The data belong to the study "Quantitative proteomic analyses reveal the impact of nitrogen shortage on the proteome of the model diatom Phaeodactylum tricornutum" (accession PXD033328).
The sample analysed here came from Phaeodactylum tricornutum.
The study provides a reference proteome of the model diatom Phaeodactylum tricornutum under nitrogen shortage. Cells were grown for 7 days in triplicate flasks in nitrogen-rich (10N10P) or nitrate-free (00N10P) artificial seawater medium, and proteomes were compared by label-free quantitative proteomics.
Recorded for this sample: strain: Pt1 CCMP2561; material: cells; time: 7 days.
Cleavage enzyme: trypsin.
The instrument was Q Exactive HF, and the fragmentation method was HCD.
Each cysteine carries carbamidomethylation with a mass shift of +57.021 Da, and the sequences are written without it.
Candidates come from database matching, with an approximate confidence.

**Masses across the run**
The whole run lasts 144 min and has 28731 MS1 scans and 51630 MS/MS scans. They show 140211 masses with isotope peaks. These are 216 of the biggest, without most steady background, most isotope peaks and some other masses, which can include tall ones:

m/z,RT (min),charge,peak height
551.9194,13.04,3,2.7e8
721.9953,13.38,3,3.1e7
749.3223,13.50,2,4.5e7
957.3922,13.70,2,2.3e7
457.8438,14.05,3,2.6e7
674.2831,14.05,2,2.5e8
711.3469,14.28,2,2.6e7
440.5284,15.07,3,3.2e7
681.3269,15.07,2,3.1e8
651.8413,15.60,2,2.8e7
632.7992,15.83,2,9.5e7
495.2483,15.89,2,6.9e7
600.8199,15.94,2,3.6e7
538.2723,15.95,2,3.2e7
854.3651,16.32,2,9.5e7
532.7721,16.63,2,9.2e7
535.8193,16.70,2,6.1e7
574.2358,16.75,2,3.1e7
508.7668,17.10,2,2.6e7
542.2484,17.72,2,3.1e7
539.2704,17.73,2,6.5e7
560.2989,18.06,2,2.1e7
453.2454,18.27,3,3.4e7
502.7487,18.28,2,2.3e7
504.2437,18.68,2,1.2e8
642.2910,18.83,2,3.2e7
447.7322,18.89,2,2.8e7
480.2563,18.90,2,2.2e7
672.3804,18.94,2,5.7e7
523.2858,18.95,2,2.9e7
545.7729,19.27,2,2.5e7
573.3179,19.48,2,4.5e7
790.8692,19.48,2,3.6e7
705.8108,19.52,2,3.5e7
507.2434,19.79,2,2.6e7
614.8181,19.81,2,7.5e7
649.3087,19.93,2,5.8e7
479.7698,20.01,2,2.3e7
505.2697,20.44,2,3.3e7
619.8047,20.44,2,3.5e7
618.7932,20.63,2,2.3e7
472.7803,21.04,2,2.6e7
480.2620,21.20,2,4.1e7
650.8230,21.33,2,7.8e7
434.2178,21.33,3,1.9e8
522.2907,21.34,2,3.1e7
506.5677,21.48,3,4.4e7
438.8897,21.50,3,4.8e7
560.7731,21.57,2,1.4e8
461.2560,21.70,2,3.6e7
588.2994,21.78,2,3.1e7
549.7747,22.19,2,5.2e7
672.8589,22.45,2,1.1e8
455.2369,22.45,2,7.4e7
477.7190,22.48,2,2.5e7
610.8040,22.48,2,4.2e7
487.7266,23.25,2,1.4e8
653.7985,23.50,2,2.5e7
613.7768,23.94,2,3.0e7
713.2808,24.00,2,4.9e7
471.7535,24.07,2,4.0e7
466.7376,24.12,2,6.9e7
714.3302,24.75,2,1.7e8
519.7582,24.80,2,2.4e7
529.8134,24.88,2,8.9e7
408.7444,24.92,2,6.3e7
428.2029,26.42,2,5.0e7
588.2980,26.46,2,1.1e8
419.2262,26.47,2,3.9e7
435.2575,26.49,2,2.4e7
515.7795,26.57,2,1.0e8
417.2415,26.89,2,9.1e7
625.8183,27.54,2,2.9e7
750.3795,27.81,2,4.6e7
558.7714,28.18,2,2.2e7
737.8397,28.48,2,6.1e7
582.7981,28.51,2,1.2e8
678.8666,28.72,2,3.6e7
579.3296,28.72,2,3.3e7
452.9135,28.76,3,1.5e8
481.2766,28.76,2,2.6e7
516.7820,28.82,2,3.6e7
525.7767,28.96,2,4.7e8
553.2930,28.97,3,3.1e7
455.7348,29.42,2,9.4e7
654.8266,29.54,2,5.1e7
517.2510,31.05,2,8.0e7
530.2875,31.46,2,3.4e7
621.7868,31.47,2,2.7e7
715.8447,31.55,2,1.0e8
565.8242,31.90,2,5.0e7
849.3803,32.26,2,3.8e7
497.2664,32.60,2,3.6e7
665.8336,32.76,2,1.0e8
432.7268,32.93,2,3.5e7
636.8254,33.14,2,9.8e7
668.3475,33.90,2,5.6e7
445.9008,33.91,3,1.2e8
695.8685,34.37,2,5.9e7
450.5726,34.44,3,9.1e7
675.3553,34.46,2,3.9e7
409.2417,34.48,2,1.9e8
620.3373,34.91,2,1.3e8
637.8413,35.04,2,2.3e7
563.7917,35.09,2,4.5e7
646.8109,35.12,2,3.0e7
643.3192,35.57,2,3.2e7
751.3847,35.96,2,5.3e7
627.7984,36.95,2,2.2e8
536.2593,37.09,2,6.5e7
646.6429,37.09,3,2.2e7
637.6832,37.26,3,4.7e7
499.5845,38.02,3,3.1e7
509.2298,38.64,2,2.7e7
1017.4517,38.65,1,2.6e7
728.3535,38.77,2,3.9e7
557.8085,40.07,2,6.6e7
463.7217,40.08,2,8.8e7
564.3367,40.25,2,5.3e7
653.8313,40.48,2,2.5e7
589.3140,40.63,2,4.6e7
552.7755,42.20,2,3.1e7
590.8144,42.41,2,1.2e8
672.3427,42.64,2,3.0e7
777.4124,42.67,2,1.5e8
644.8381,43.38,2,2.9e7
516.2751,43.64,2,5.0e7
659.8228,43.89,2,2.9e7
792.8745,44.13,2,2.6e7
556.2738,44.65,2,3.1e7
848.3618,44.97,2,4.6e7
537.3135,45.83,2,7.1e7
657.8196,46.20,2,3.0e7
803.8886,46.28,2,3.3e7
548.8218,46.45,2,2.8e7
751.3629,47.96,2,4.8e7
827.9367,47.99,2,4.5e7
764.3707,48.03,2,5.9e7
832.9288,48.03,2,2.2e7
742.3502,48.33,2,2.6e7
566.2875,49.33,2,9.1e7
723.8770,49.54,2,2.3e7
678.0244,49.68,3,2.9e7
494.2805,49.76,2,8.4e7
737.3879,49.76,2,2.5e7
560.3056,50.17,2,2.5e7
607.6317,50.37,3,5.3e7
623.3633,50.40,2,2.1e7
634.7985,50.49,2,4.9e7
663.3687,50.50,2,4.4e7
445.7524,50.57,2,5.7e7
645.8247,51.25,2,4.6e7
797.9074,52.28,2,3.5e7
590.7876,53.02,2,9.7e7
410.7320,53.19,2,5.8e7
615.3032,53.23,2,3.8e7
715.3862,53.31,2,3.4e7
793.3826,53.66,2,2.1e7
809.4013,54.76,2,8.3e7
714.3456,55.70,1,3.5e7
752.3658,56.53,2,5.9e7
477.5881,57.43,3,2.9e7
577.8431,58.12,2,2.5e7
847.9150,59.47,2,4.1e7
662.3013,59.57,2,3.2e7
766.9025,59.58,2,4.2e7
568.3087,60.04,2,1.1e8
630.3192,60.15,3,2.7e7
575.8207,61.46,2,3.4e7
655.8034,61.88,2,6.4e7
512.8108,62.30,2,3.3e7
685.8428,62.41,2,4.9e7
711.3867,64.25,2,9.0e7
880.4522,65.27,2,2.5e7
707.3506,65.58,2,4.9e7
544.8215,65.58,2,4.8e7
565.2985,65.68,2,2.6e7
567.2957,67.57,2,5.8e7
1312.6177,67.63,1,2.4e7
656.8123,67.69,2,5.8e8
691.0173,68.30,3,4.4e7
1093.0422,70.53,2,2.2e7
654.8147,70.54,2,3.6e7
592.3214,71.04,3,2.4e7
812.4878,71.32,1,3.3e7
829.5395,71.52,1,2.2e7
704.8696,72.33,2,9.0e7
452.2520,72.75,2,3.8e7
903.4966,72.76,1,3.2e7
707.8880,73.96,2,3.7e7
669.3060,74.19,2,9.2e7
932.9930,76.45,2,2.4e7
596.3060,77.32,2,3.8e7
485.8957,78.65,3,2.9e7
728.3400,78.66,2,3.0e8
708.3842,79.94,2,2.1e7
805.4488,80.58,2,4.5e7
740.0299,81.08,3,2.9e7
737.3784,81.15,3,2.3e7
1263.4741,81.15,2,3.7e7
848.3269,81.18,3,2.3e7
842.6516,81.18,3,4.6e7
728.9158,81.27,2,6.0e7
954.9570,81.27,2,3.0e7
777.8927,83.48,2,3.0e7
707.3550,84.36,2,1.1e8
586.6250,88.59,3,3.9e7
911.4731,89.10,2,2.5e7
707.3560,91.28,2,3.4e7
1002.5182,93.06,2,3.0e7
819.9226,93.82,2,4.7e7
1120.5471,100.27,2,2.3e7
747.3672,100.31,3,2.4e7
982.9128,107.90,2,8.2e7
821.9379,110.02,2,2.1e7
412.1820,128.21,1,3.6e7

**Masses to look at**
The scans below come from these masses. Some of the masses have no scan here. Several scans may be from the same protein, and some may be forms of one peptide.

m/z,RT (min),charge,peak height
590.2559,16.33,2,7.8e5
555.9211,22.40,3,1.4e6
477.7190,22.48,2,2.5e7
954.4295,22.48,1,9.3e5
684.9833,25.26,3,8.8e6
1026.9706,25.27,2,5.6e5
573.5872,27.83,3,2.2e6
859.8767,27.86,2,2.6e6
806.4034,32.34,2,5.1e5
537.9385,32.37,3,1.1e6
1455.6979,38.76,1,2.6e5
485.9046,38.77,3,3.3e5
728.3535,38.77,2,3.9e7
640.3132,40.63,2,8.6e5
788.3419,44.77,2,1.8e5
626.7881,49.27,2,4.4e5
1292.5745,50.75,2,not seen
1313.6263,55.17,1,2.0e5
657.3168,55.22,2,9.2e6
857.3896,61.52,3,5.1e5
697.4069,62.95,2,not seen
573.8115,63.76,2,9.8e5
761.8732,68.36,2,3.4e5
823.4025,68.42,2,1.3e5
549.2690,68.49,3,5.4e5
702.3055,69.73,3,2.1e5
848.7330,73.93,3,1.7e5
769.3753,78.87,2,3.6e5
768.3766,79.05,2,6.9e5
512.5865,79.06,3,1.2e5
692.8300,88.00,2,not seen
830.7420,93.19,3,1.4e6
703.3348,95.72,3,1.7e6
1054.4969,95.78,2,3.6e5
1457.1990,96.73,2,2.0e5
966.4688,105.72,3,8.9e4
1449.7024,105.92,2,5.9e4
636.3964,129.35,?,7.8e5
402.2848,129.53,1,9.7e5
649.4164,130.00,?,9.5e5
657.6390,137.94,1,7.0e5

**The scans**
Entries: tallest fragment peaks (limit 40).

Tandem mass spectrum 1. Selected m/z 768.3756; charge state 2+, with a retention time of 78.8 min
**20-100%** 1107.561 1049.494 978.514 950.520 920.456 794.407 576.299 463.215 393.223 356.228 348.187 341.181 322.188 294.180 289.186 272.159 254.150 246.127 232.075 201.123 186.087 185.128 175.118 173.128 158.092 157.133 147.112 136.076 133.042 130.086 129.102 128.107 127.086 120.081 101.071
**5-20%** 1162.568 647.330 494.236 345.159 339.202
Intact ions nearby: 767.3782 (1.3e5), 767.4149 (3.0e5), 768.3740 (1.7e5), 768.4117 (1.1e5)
Proposed sequence: NASTIENAVQDAFR
Confidence: almost certain, 99%
Could also be: -
Fragment annotation: Imm-Q (101.071), Imm-F (120.081), a(2) (158.092), y(1) (175.118), b(2) (186.087), y(2) (322.188), y(3) (393.223), y(8) (920.456), y(9) (1049.494)

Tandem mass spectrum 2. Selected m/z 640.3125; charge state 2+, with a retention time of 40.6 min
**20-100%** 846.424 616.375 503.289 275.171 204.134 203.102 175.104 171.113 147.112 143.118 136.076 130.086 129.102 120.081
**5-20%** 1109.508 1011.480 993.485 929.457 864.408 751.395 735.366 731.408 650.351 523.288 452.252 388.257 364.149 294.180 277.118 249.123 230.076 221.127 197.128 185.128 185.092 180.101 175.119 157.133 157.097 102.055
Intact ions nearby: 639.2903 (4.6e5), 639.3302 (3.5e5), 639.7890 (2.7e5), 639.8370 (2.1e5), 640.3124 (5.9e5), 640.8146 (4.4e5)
Proposed sequence: AVDNETFDLAGK
Confidence: almost certain, 99%
Could also be: -
Fragment annotation: Imm-E (102.055), Imm-F (120.081), y(1)-H2O (129.102), y(1)-NH3 (130.086), a(2) (143.118), y(1) (147.112), internal LA-CO (157.133), b(2) (171.113), internal LA (185.128), y(2) (204.134), internal TF-CO (221.127), internal DN (230.076), internal TF (249.123), y(3) (275.171), internal TFD (364.149), y(4) (388.257), y(5) (503.289), y(6) (650.351), y(7) (751.395), y(10) (1109.508)

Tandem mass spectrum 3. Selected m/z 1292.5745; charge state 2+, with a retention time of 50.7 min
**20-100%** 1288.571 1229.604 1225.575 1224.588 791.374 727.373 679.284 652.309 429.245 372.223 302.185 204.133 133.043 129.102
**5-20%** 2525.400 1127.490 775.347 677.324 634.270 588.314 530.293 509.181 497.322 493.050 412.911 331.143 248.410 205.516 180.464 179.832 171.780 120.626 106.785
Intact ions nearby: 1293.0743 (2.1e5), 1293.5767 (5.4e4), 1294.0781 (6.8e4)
Proposed sequence: GICSNFLCDTKPGDEVNM[Oxidation]TGPAGK
Confidence: highly likely, 90%
Could also be: -
Fragment annotation: y(1)-H2O (129.102), Imm-C(cam) (133.043), y(2) (204.133), b(3) (331.143), y(4) (372.223), y(5) (429.245), internal CSNF (509.181), y(6) (530.293), y(7) (677.324), b(6) (679.284), y(8)-CH4SO (727.373), b(7)-NH3 (775.347), y(8) (791.374), y(21)²⁺ (1127.490), y(13)-CH4SO (1224.588), y(13) (1288.571)

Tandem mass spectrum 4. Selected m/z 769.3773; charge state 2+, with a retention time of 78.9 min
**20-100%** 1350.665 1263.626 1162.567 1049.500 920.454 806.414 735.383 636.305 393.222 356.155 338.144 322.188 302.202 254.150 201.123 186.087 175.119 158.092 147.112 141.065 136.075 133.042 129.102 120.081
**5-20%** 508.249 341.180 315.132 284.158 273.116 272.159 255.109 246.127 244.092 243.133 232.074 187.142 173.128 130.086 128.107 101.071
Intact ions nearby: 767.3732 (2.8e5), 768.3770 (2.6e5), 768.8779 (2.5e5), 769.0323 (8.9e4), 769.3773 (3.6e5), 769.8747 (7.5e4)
Proposed sequence: NASTIENAVQDAFR isolated at M+2
Confidence: almost certain, 99%
Could also be: -
Fragment annotation: Imm-Q (101.071), Imm-F (120.081), a(2) (158.092), y(1) (175.119), b(2) (186.087), internal IE (243.133), internal EN (244.092), b(3)-H2O (255.109), b(3) (273.116), internal ENA (315.132), y(2) (322.188), b(4)-H2O (356.155), y(3) (393.222), y(4) (508.249), y(5) (636.305), y(6) (735.383), y(7) (806.414), y(8) (920.454), y(9) (1049.500), y(10) (1162.567), y(11) (1263.626), y(12) (1350.665)

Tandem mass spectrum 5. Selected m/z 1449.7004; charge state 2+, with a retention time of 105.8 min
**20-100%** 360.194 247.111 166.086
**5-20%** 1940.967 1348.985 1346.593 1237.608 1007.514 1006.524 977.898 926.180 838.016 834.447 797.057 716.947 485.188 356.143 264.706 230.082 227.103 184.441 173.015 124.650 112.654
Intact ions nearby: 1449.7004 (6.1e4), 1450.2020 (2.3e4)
Proposed sequence: VM[Oxidation]LLPEEEPDTDYIMVATGTGIAPYR isolated at M+1
Confidence: about even, 60%
Could also be: -
Fragment annotation: internal PE (227.103), b(2) (247.111), internal PEE (356.143), b(3) (360.194), internal PEEE (485.188), y(8) (834.447), y(10) (1006.524)

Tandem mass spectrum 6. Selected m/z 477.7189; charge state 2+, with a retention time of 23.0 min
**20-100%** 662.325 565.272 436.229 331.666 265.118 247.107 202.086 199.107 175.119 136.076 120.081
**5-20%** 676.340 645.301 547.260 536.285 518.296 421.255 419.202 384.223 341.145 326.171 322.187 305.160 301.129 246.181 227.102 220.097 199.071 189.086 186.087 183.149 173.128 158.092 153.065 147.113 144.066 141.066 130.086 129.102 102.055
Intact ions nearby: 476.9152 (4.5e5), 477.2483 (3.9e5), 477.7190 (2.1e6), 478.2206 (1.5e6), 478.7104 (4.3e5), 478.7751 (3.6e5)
Proposed sequence: EYPENFR
Confidence: almost certain, 99%
Could also be: -
Fragment annotation: a(1) (102.055), Imm-F (120.081), Imm-Y (136.076), y(1)-NH3 (158.092), y(1) (175.119), internal PE-CO (199.107), internal PE (227.102), a(2) (265.118), y(2)-NH3 (305.160), y(2) (322.187), y(5)²⁺ (331.666), internal PEN (341.145), y(3)-NH3 (419.202), y(3) (436.229), y(4)-H2O (547.260), y(4) (565.272), y(5)-NH3 (645.301), y(5) (662.325)

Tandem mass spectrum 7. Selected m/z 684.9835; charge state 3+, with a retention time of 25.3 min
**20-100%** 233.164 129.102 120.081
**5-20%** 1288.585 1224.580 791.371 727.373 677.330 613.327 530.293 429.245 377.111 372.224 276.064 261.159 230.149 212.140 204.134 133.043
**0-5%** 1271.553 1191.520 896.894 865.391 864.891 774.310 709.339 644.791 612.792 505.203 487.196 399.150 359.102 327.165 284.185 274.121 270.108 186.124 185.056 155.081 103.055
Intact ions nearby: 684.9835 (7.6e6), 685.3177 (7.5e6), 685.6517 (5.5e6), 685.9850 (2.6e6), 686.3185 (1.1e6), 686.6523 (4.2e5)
Relative to scan 3, this peptide measures about 531.21 Da lighter. The peaks in common include scan 3's y(2), y(4), y(5), y(6), y(7), y(8) and y(13).
Proposed sequence: FLCDTKPGDEVNM[Oxidation]TGPAGK
Confidence: almost certain, 99%
Could also be: -
Fragment annotation: Imm-F (120.081), y(1)-H2O (129.102), Imm-C(cam) (133.043), internal PG (155.081), y(2)-H2O (186.124), y(2) (204.134), internal TK-H2O (212.140), internal TK (230.149), a(2) (233.164), b(2) (261.159), internal PGD (270.108), internal LC (274.121), internal CD (276.064), internal TGPA (327.165), internal CDT-H2O (359.102), y(4) (372.224), internal CDT (377.111), internal PGDE (399.150), y(5) (429.245), internal CDTK (505.203), y(6) (530.293), y(13)-CH4SO²⁺ (612.792), y(7)-CH4SO (613.327), y(13)²⁺ (644.791), y(7) (677.330), y(8)-CH4SO (727.373), y(8) (791.371), y(17)-CH4SO²⁺ (864.891), y(17)-CH4SO²⁺ iso1 (865.391), y(17)²⁺ (896.894), y(12) (1191.520), y(13)-CH4SO (1224.580), y(13)-NH3 (1271.553), y(13) (1288.585)

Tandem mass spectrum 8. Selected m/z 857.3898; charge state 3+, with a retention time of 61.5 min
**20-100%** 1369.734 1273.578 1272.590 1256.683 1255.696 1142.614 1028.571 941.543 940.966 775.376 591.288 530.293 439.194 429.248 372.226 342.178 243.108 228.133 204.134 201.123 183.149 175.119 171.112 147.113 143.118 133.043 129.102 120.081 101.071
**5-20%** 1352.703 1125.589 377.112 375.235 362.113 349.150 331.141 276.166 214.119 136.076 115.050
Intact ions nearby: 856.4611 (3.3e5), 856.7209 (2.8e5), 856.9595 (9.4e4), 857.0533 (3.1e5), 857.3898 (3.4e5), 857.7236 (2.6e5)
Proposed sequence: GICSNFLCDTKPGDEVNMTGPAGK isolated at M+2
Confidence: highly likely, 85%
Could also be: -
Fragment annotation: Imm-F (120.081), y(1)-H2O (129.102), Imm-C(cam) (133.043), a(2) (143.118), y(1) (147.113), b(2) (171.112), y(2) (204.134), b(3) (331.141), internal SNF (349.150), internal CSN (362.113), y(4) (372.226), internal CDT (377.112), y(5) (429.248), y(6) (530.293), y(8) (775.376), y(13) (1272.590)

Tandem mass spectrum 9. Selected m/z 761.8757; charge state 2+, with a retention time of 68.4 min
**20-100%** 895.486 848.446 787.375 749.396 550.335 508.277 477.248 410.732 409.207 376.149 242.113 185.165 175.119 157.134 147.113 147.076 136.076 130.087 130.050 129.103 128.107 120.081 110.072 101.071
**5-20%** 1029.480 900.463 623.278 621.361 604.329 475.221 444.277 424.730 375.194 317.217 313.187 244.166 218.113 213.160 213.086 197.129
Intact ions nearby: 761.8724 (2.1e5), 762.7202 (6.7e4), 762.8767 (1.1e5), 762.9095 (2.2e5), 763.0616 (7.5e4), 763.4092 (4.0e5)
Proposed sequence: [Acetyl]-LDSGAHIYFCGLK
Confidence: about even, 40%
Could also be: -
Fragment annotation: Imm-H (110.072), Imm-F (120.081), a(1) (128.107), y(1)-H2O (129.103), y(1)-NH3 (130.087), Imm-Y (136.076), y(1) (147.113), y(3) (317.217), y(4) (477.248), b(6) (623.278), y(6) (787.375), y(7) (900.463)

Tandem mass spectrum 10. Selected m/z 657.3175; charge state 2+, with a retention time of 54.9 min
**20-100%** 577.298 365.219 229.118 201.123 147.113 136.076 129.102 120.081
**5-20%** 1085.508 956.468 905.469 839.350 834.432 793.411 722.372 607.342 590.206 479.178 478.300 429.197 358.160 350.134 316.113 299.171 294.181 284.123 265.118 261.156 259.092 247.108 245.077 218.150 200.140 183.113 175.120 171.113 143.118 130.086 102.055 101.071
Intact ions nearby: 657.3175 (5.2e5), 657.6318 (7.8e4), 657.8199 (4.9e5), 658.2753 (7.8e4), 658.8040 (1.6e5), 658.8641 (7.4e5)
Proposed sequence: VEEYADEIFAK
Confidence: almost certain, 99%
Could also be: -
Fragment annotation: Imm-E (102.055), Imm-F (120.081), y(1)-H2O (129.102), y(1)-NH3 (130.086), Imm-Y (136.076), y(1) (147.113), y(2)-H2O (200.140), a(2) (201.123), y(2) (218.150), b(2) (229.118), internal DE (245.077), internal EE (259.092), internal ADE (316.113), internal YAD (350.134), b(3) (358.160), y(3) (365.219), internal ADEI (429.197), y(4) (478.300), internal EYAD (479.178), y(5) (607.342), y(6) (722.372), y(7) (793.411), y(8) (956.468), y(9) (1085.508)

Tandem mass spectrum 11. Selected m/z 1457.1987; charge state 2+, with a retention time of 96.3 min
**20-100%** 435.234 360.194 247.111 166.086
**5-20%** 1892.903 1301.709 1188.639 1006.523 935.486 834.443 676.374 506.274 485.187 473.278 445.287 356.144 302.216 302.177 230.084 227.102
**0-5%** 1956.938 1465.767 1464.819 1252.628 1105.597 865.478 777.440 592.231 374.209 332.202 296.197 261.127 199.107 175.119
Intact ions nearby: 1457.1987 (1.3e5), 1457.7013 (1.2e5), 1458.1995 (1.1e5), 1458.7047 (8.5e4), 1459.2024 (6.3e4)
Proposed sequence: VM[Oxidation]LLPEEEPDTDYIM[Oxidation]VATGTGIAPYR
Confidence: almost certain, 99%
Could also be: -
Fragment annotation: y(1) (175.119), internal PE-CO (199.107), internal PE (227.102), b(2) (247.111), internal M[Oxidation]L (261.127), b(3)-CH4SO (296.197), a(3) (332.202), internal PEE (356.144), b(3) (360.194), internal M[Oxidation]LL (374.209), y(3) (435.234), a(4) (445.287), b(4) (473.278), internal PEEE (485.187), y(4) (506.274), y(6) (676.374), y(8) (834.443), y(9) (935.486), y(10) (1006.523), y(11) (1105.597), y(12)-CH4SO (1188.639), y(12) (1252.628), y(18) (1956.938)

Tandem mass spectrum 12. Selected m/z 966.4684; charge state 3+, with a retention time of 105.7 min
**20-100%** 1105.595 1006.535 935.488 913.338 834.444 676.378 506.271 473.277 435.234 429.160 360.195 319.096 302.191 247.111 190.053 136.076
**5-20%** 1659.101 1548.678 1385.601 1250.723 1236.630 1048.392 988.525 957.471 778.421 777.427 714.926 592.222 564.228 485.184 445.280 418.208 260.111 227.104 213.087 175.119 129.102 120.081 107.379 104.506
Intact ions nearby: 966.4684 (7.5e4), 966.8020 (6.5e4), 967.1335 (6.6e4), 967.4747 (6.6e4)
Relative to scan 11, this peptide measures about 16.00 Da lighter. Recurring here: scan 11's y(1), y(3), y(4), y(6), y(8), y(9), y(10) and y(11). Moved by the same mass: that scan's y(12) to 1236.630.
Proposed sequence: VM[Oxidation]LLPEEEPDTDYIMVATGTGIAPYR
Confidence: almost certain, 99%
Could also be: -
Fragment annotation: Imm-Y (136.076), y(1) (175.119), internal PD (213.087), internal PE (227.104), b(2) (247.111), b(3) (360.195), y(3)-NH3 (418.208), internal PDTD (429.160), y(3) (435.234), a(4) (445.280), b(4) (473.277), internal PEEE (485.184), y(4) (506.271), internal PDTDY (592.222), y(6) (676.378), y(7) (777.427), y(8) (834.444), y(9) (935.488), b(8) (957.471), y(10)-H2O (988.525), y(10) (1006.535), y(11) (1105.595), y(12) (1236.630), b(12) (1385.601), b(13) (1548.678)

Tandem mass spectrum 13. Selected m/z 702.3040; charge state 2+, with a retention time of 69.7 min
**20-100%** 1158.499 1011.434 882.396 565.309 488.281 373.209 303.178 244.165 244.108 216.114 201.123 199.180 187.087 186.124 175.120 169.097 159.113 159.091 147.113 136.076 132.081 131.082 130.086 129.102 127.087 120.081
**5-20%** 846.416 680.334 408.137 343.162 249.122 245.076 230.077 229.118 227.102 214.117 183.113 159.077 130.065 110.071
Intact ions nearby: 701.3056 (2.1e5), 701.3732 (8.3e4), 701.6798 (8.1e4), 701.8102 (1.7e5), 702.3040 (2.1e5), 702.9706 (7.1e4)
Proposed sequence: GWFESDDAFATR isolated at M+2
Confidence: highly likely, 90%
Could also be: -
Fragment annotation: Imm-F (120.081), Imm-W (159.091), y(1) (175.120), a(2) (216.114), b(2) (244.108), y(5) (565.309), y(6) (680.334), y(8) (882.396), y(9) (1011.434), y(10) (1158.499)

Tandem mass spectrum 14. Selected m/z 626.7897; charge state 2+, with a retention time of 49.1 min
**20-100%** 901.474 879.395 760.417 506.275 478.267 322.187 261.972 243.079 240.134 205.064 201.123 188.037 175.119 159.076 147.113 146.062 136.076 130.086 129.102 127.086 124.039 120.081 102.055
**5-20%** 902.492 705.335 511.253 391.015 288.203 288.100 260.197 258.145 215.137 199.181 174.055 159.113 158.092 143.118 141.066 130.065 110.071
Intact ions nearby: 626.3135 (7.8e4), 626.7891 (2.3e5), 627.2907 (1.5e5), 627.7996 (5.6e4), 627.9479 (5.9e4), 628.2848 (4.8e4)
Proposed sequence: GM[Oxidation]M[Oxidation]PGIQDMLK
Confidence: more likely than not, 80%
Could also be: GM[Oxidation]MPGIQDM[Oxidation]LK (less likely, 5%)
The doubt is over which residue is modified.
Fragment annotation (first sequence): y(1)-H2O (129.102), y(1)-NH3 (130.086), b(2)-CH4SO (141.066), y(1) (147.113), b(2) (205.064), y(2) (260.197), b(3)-CH4SO (288.100), y(8) (901.474)

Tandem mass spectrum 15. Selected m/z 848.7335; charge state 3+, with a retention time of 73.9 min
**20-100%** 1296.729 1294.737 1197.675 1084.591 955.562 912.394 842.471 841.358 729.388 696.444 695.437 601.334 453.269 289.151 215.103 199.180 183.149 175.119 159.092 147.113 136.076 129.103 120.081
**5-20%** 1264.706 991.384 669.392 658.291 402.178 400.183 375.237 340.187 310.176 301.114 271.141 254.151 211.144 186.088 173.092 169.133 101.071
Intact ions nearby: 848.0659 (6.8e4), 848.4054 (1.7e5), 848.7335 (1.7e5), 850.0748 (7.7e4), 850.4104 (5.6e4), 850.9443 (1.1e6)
Proposed sequence: SGGESENTTQVATAALLAEDSAEYK isolated at M+2
Confidence: about even, 60%
Could also be: -
Fragment annotation: Imm-Q (101.071), y(1)-H2O (129.103), Imm-Y (136.076), y(1) (147.113), y(2) (310.176), y(7) (841.358), y(8) (912.394)

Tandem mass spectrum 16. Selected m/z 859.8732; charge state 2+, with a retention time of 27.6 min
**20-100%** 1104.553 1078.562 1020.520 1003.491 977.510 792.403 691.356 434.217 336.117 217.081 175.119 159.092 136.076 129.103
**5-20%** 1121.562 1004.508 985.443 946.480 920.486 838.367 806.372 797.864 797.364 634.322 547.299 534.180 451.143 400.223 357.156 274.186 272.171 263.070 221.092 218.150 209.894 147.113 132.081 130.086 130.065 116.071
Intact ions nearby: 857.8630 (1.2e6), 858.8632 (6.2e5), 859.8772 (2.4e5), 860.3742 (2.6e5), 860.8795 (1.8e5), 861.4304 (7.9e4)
Proposed sequence: YGDDM[Oxidation]TGK[Carbamyl]TGSLCVR
Confidence: highly likely, 85%
Could also be: -
Fragment annotation: Imm-Y (136.076), y(1) (175.119), b(2) (221.092), internal DM[Oxidation] (263.070), y(2) (274.186), b(3) (336.117), y(3) (434.217), b(4) (451.143), b(5)-CH4SO (534.180), y(4) (547.299), y(5) (634.322), y(6) (691.356), y(7) (792.403), y(8)-NH3 (946.480), y(9)-NH3 (1003.491), y(9) (1020.520), y(10)-NH3 (1104.553), y(10) (1121.562)

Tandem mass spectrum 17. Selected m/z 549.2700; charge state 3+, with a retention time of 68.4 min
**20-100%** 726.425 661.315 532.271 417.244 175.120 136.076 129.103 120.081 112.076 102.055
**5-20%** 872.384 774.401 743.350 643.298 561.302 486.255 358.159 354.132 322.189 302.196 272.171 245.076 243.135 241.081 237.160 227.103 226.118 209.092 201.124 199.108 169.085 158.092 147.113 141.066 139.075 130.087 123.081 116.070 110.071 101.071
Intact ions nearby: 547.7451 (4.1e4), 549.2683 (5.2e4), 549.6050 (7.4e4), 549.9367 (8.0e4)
Proposed sequence: KDEIQEEIEDLER
Confidence: almost certain, 99%
Could also be: -
Fragment annotation: Imm-Q (101.071), Imm-E (102.055), y(1)-NH3 (158.092), y(1) (175.120), b(2)-H2O (226.118), b(2)-NH3 (227.103), internal DEI (358.159), y(3) (417.244), b(4) (486.255), y(4) (532.271), y(5)-H2O (643.298), y(5) (661.315), b(6) (743.350), y(6) (774.401), b(7) (872.384)

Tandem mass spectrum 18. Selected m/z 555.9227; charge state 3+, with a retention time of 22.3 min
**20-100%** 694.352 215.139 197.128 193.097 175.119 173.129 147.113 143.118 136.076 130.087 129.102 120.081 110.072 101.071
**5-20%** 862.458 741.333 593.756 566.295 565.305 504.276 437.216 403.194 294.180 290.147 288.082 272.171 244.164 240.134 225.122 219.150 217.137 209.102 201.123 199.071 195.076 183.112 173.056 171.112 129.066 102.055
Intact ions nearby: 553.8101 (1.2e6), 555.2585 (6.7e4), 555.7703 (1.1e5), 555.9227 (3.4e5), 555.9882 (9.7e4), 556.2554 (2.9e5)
Proposed sequence: ELGYQEDHGGGAGTFK
Confidence: about even, 60%
Could also be: -
Fragment annotation: Imm-Q (101.071), a(1) (102.055), Imm-H (110.072), Imm-F (120.081), internal GA (129.066), y(1)-H2O (129.102), y(1)-NH3 (130.087), Imm-Y (136.076), internal LG-CO (143.118), y(1) (147.113), internal LG (171.112), a(2) (215.139), b(2)-H2O (225.122), y(2) (294.180), y(12)-NH3²⁺ (593.756), y(8) (694.352)

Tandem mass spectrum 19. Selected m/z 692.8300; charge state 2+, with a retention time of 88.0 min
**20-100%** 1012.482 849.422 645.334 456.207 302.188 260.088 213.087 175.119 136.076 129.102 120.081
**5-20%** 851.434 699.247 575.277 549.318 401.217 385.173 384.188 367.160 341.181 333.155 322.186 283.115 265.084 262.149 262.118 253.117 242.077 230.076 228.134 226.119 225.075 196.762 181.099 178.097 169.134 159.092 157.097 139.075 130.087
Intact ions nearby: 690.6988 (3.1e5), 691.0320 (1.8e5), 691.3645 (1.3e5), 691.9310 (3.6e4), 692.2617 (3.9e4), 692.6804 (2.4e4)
Proposed sequence: DGSLYGFPFPER
Confidence: highly likely, 95%
Could also be: -
Fragment annotation: Imm-F (120.081), Imm-Y (136.076), y(1) (175.119), b(3)-H2O (242.077), b(3) (260.088), y(3)-NH3 (384.188), y(3) (401.217), y(5) (645.334), y(7) (849.422), y(8) (1012.482)

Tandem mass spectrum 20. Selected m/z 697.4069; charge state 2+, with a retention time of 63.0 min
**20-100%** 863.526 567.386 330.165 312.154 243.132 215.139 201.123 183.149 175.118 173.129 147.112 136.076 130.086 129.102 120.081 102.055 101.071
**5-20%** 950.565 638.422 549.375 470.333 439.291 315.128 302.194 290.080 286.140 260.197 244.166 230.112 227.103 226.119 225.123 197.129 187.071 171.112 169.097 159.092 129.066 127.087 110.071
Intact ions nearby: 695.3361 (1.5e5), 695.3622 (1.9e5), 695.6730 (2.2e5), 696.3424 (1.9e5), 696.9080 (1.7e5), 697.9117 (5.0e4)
Proposed sequence: LESISPQAPPLLK isolated at M+1
Confidence: almost certain, 99%
Could also be: -
Fragment annotation: Imm-Q (101.071), Imm-E (102.055), y(1)-H2O (129.102), y(1)-NH3 (130.086), y(1) (147.112), internal AP (169.097), internal SI-CO (173.129), internal SI (201.123), a(2) (215.139), b(2)-H2O (225.123), internal PQ (226.119), b(2) (243.132), y(2) (260.197), b(3)-H2O (312.154), b(3) (330.165), y(4) (470.333), y(5) (567.386), y(6) (638.422), y(8) (863.526), y(9) (950.565)

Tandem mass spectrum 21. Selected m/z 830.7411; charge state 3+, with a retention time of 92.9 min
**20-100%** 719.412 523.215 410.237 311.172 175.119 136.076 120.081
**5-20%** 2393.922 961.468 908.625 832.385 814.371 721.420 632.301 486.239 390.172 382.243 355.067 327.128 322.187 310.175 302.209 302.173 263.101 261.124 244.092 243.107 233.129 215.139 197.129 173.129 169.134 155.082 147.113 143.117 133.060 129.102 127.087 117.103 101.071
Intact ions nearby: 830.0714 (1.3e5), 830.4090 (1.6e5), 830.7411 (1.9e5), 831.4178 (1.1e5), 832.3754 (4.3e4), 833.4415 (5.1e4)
Proposed sequence: QNFLEAEPYFDQSTVPVNVYK isolated at M+2
Confidence: highly likely, 90%
Could also be: -
Fragment annotation: a(1) (101.071), Imm-F (120.081), y(1)-H2O (129.102), Imm-Y (136.076), y(1) (147.113), internal VP-CO (169.134), internal VP (197.129), internal PY-CO (233.129), b(2) (243.107), internal DQ (244.092), internal PY (261.124), internal FD (263.101), y(2) (310.175), internal PVN (311.172), b(3) (390.172), internal VPVN (410.237), b(4)-NH3 (486.239), internal PYFD (523.215), b(5) (632.301), y(6) (719.412), b(7)-H2O (814.371), b(7) (832.385)

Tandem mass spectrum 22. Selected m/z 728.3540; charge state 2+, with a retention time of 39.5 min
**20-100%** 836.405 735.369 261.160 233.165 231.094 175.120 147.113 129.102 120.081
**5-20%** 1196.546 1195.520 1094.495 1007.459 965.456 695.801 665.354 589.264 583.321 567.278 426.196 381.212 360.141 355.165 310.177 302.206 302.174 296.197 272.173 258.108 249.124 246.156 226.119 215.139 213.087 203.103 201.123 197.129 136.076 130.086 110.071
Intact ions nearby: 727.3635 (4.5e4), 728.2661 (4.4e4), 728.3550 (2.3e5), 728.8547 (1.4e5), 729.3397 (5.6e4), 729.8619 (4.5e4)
Proposed sequence: LFTEETPAGEAYK
Confidence: almost certain, 99%
Could also be: -
Fragment annotation: Imm-F (120.081), y(1)-H2O (129.102), y(1)-NH3 (130.086), Imm-Y (136.076), y(1) (147.113), internal PAG (226.119), a(2) (233.165), internal FT (249.124), internal AGE (258.108), b(2) (261.160), y(2) (310.177), internal TEE (360.141), y(3) (381.212), internal PAGEA (426.196), y(5) (567.278), y(11)-H2O²⁺ (589.264), y(7) (735.369), y(8) (836.405), y(9) (965.456), y(10) (1094.495)

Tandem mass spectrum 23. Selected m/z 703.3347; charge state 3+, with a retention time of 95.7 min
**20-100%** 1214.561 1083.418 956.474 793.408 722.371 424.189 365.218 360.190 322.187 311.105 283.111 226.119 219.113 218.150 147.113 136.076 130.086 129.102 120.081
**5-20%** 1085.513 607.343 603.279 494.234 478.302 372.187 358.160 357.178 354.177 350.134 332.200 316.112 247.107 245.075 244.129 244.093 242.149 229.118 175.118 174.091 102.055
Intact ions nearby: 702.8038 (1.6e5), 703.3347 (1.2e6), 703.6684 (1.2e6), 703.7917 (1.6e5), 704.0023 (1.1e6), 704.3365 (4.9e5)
Against scan 10, this peptide measures about 794.36 Da heavier. Shared peaks include scan 10's y(2), y(3), y(4), y(5), y(6), y(7), y(8) and y(9).
Proposed sequence: M[Oxidation]YIQDKVEEYADEIFAK
Confidence: almost certain, 99%
Could also be: -
Fragment annotation: Imm-E (102.055), Imm-F (120.081), y(1)-H2O (129.102), y(1)-NH3 (130.086), Imm-Y (136.076), y(1) (147.113), y(2) (218.150), internal FA (219.113), internal VE (229.118), internal IQ (242.149), internal QD (244.093), internal DK (244.129), internal DE (245.075), b(2)-CH4SO (247.107), a(2) (283.111), b(2) (311.105), internal ADE (316.112), internal YAD (350.134), internal IQD (357.178), internal VEE (358.160), b(3)-CH4SO (360.190), y(3) (365.218), internal QDK (372.187), b(3) (424.189), y(4) (478.302), b(5)-CH4SO (603.279), y(5) (607.343), y(6) (722.371), y(7) (793.408), y(8) (956.474), y(9) (1085.513), y(10) (1214.561)

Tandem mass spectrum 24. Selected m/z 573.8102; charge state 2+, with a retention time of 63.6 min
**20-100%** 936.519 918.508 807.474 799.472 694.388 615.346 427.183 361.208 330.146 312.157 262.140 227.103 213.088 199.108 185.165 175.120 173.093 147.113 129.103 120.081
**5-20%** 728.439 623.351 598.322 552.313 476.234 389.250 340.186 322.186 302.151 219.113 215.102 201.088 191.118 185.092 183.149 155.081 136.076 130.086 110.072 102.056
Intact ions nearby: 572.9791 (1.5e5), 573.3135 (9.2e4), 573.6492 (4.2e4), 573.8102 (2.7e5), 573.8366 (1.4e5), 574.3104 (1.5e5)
Proposed sequence: EAFALPETIR
Confidence: almost certain, 99%
Could also be: -
Fragment annotation: a(1) (102.056), Imm-F (120.081), a(2) (173.093), y(1) (175.120), b(2) (201.088), b(3)-H2O (330.146), y(3) (389.250), y(5)-NH3 (598.322), y(5) (615.346), y(6) (728.439), y(7) (799.472)
Probable second peptide in the scan: LPEIAATIYR [z=2] - b(3) (340.186), y(4) (552.313), y(5) (623.351), y(6) (694.388), y(7) (807.474), y(8) (936.519)

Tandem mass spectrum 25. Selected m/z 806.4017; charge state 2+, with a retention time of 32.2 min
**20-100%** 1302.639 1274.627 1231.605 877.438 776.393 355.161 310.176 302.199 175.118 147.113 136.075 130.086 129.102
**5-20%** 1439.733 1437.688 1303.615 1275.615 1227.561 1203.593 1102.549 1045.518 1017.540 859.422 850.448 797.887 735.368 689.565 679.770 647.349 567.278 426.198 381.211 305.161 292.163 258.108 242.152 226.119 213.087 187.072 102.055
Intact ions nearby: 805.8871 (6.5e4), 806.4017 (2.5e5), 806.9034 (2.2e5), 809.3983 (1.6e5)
Against scan 22, the neutral mass is about 156.10 Da heavier. Recurring here: scan 22's y(1), y(2), y(3), y(5) and y(7).
Proposed sequence: RLFTEETPAGEAYK
Confidence: almost certain, 99%
Could also be: -
Fragment annotation: Imm-E (102.055), y(1)-H2O (129.102), y(1)-NH3 (130.086), Imm-Y (136.075), y(1) (147.113), internal GE (187.072), internal PAG (226.119), internal AGE (258.108), y(2)-H2O (292.163), y(2) (310.176), internal PAGE (355.161), y(3) (381.211), internal PAGEA (426.198), y(5) (567.278), b(5) (647.349), y(7) (735.368), b(6) (776.393), precursor-NH3²⁺ (797.887), b(7)-H2O (859.422), b(7) (877.438), a(9) (1017.540), b(9) (1045.518), b(10) (1102.549), a(11) (1203.593), b(11) (1231.605), b(12) (1302.639), y(13)-H2O (1437.688)

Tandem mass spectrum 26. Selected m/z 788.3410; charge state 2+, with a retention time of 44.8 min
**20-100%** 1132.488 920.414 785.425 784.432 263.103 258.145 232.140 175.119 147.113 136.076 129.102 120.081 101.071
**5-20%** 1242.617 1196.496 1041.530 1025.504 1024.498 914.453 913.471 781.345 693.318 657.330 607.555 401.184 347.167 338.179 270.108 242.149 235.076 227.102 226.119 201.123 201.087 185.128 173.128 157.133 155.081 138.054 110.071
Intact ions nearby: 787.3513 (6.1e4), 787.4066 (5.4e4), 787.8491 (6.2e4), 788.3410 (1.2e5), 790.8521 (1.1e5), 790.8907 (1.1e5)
Proposed sequence: no peptide assigned

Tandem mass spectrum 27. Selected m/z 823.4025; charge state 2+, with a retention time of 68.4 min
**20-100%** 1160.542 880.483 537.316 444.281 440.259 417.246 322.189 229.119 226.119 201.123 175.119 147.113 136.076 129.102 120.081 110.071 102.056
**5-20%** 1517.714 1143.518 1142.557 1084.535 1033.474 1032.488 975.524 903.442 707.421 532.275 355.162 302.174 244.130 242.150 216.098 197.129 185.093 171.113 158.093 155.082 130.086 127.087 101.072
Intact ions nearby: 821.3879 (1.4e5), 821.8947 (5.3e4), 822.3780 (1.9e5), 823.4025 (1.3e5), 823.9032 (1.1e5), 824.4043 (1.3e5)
Same neutral mass as scan 17, in a different charge state and at about the same time. Recurring here: scan 17's y(1), y(3) and y(4).
Proposed sequence: KDEIQEEIEDLER
Confidence: almost certain, 99%
Could also be: -
Fragment annotation: Imm-Q (101.072), Imm-E (102.056), y(1)-NH3 (158.093), y(1) (175.119), b(2)-H2O (226.119), b(2) (244.130), b(3)-H2O (355.162), y(3) (417.246), y(4) (532.275), y(7) (903.442), y(8) (1032.488), y(9)-NH3 (1143.518), y(9) (1160.542), y(12) (1517.714)

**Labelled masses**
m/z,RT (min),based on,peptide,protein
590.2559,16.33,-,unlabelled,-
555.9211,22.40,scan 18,ELGYQEDHGGGAGTFK (uncertain),"Uncharacterized protein (B7FY95), if the peptide is right"
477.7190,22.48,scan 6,EYPENFR,ferredoxin--NADP(+) reductase (B7GCT8)
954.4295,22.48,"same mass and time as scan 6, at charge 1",EYPENFR,ferredoxin--NADP(+) reductase (B7GCT8)
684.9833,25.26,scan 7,FLCDTKPGDEVNM[Oxidation]TGPAGK,ferredoxin--NADP(+) reductase (B7GCT8)
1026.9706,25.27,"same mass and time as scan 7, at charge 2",FLCDTKPGDEVNM[Oxidation]TGPAGK,ferredoxin--NADP(+) reductase (B7GCT8)
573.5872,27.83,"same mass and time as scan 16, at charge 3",YGDDM[Oxidation]TGK[Carbamyl]TGSLCVR,ferredoxin--NADP(+) reductase (B7GCT8)
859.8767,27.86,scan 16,YGDDM[Oxidation]TGK[Carbamyl]TGSLCVR,ferredoxin--NADP(+) reductase (B7GCT8)
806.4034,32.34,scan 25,RLFTEETPAGEAYK,ferredoxin--NADP(+) reductase (B7GCT8)
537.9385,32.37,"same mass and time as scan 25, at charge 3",RLFTEETPAGEAYK,ferredoxin--NADP(+) reductase (B7GCT8)
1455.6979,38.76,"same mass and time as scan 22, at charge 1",LFTEETPAGEAYK,ferredoxin--NADP(+) reductase (B7GCT8)
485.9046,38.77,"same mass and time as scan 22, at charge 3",LFTEETPAGEAYK,ferredoxin--NADP(+) reductase (B7GCT8)
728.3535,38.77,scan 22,LFTEETPAGEAYK,ferredoxin--NADP(+) reductase (B7GCT8)
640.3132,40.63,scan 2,AVDNETFDLAGK,Uncharacterized protein (B7FY95)
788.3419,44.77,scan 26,unlabelled,-
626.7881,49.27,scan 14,GM[Oxidation]M[Oxidation]PGIQDMLK (site uncertain),ferredoxin--NADP(+) reductase (B7GCT8)
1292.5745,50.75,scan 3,GICSNFLCDTKPGDEVNM[Oxidation]TGPAGK,ferredoxin--NADP(+) reductase (B7GCT8)
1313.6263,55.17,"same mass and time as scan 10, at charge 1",VEEYADEIFAK,ferredoxin--NADP(+) reductase (B7GCT8)
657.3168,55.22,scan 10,VEEYADEIFAK,ferredoxin--NADP(+) reductase (B7GCT8)
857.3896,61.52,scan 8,GICSNFLCDTKPGDEVNMTGPAGK isolated at M+2,ferredoxin--NADP(+) reductase (B7GCT8)
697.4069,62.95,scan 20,LESISPQAPPLLK isolated at M+1,Uncharacterized protein (B7FY95)
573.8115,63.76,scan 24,EAFALPETIR,Uncharacterized protein (B7FY95)
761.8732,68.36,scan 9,[Acetyl]-LDSGAHIYFCGLK (only a guess),"ferredoxin--NADP(+) reductase (B7GCT8), if the peptide is right"
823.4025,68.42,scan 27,KDEIQEEIEDLER,Uncharacterized protein (B7FY95)
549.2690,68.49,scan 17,KDEIQEEIEDLER,Uncharacterized protein (B7FY95)
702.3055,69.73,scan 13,GWFESDDAFATR isolated at M+2,Uncharacterized protein (B7FY95)
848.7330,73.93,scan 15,SGGESENTTQVATAALLAEDSAEYK isolated at M+2 (uncertain),"Uncharacterized protein (B7FY95), if the peptide is right"
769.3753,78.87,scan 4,NASTIENAVQDAFR isolated at M+2,Uncharacterized protein (B7FY95)
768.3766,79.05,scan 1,NASTIENAVQDAFR,Uncharacterized protein (B7FY95)
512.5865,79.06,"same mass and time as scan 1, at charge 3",NASTIENAVQDAFR,Uncharacterized protein (B7FY95)
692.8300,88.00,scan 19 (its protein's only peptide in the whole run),DGSLYGFPFPER,Formamidase (B7FXR0) (rests on one peptide)
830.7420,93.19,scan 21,QNFLEAEPYFDQSTVPVNVYK isolated at M+2,ferredoxin--NADP(+) reductase (B7GCT8)
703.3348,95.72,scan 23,M[Oxidation]YIQDKVEEYADEIFAK,ferredoxin--NADP(+) reductase (B7GCT8)
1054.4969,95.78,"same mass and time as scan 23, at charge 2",M[Oxidation]YIQDKVEEYADEIFAK,ferredoxin--NADP(+) reductase (B7GCT8)
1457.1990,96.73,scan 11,VM[Oxidation]LLPEEEPDTDYIM[Oxidation]VATGTGIAPYR,ferredoxin--NADP(+) reductase (B7GCT8)
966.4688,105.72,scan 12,VM[Oxidation]LLPEEEPDTDYIMVATGTGIAPYR,ferredoxin--NADP(+) reductase (B7GCT8)
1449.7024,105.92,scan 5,VM[Oxidation]LLPEEEPDTDYIMVATGTGIAPYR isolated at M+1 (uncertain),"ferredoxin--NADP(+) reductase (B7GCT8), if the peptide is right"
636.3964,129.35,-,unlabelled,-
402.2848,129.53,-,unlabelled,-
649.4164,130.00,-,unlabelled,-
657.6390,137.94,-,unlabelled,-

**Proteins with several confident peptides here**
- Scans 1, 2, 4, 13, 17, 20, 24 and 27: 6 peptides of Uncharacterized protein (PHATRDRAFT_45609, B7FY95). These scans cover residues 15-50, 277-289, 327-339 and 343-354 of its 425 residues. Scans 15 and 18 may belong here too.
- Scans 3, 6, 7, 8, 10, 11, 12, 14, 16, 21, 22, 23 and 25: 11 peptides of ferredoxin--NADP(+) reductase (PHATRDRAFT_23717, B7GCT8). These scans cover residues 33-53, 123-137, 155-204, 209-222, 249-255, 272-288 and 302-312 of its 340 residues. Scans 5 and 9 may belong here too.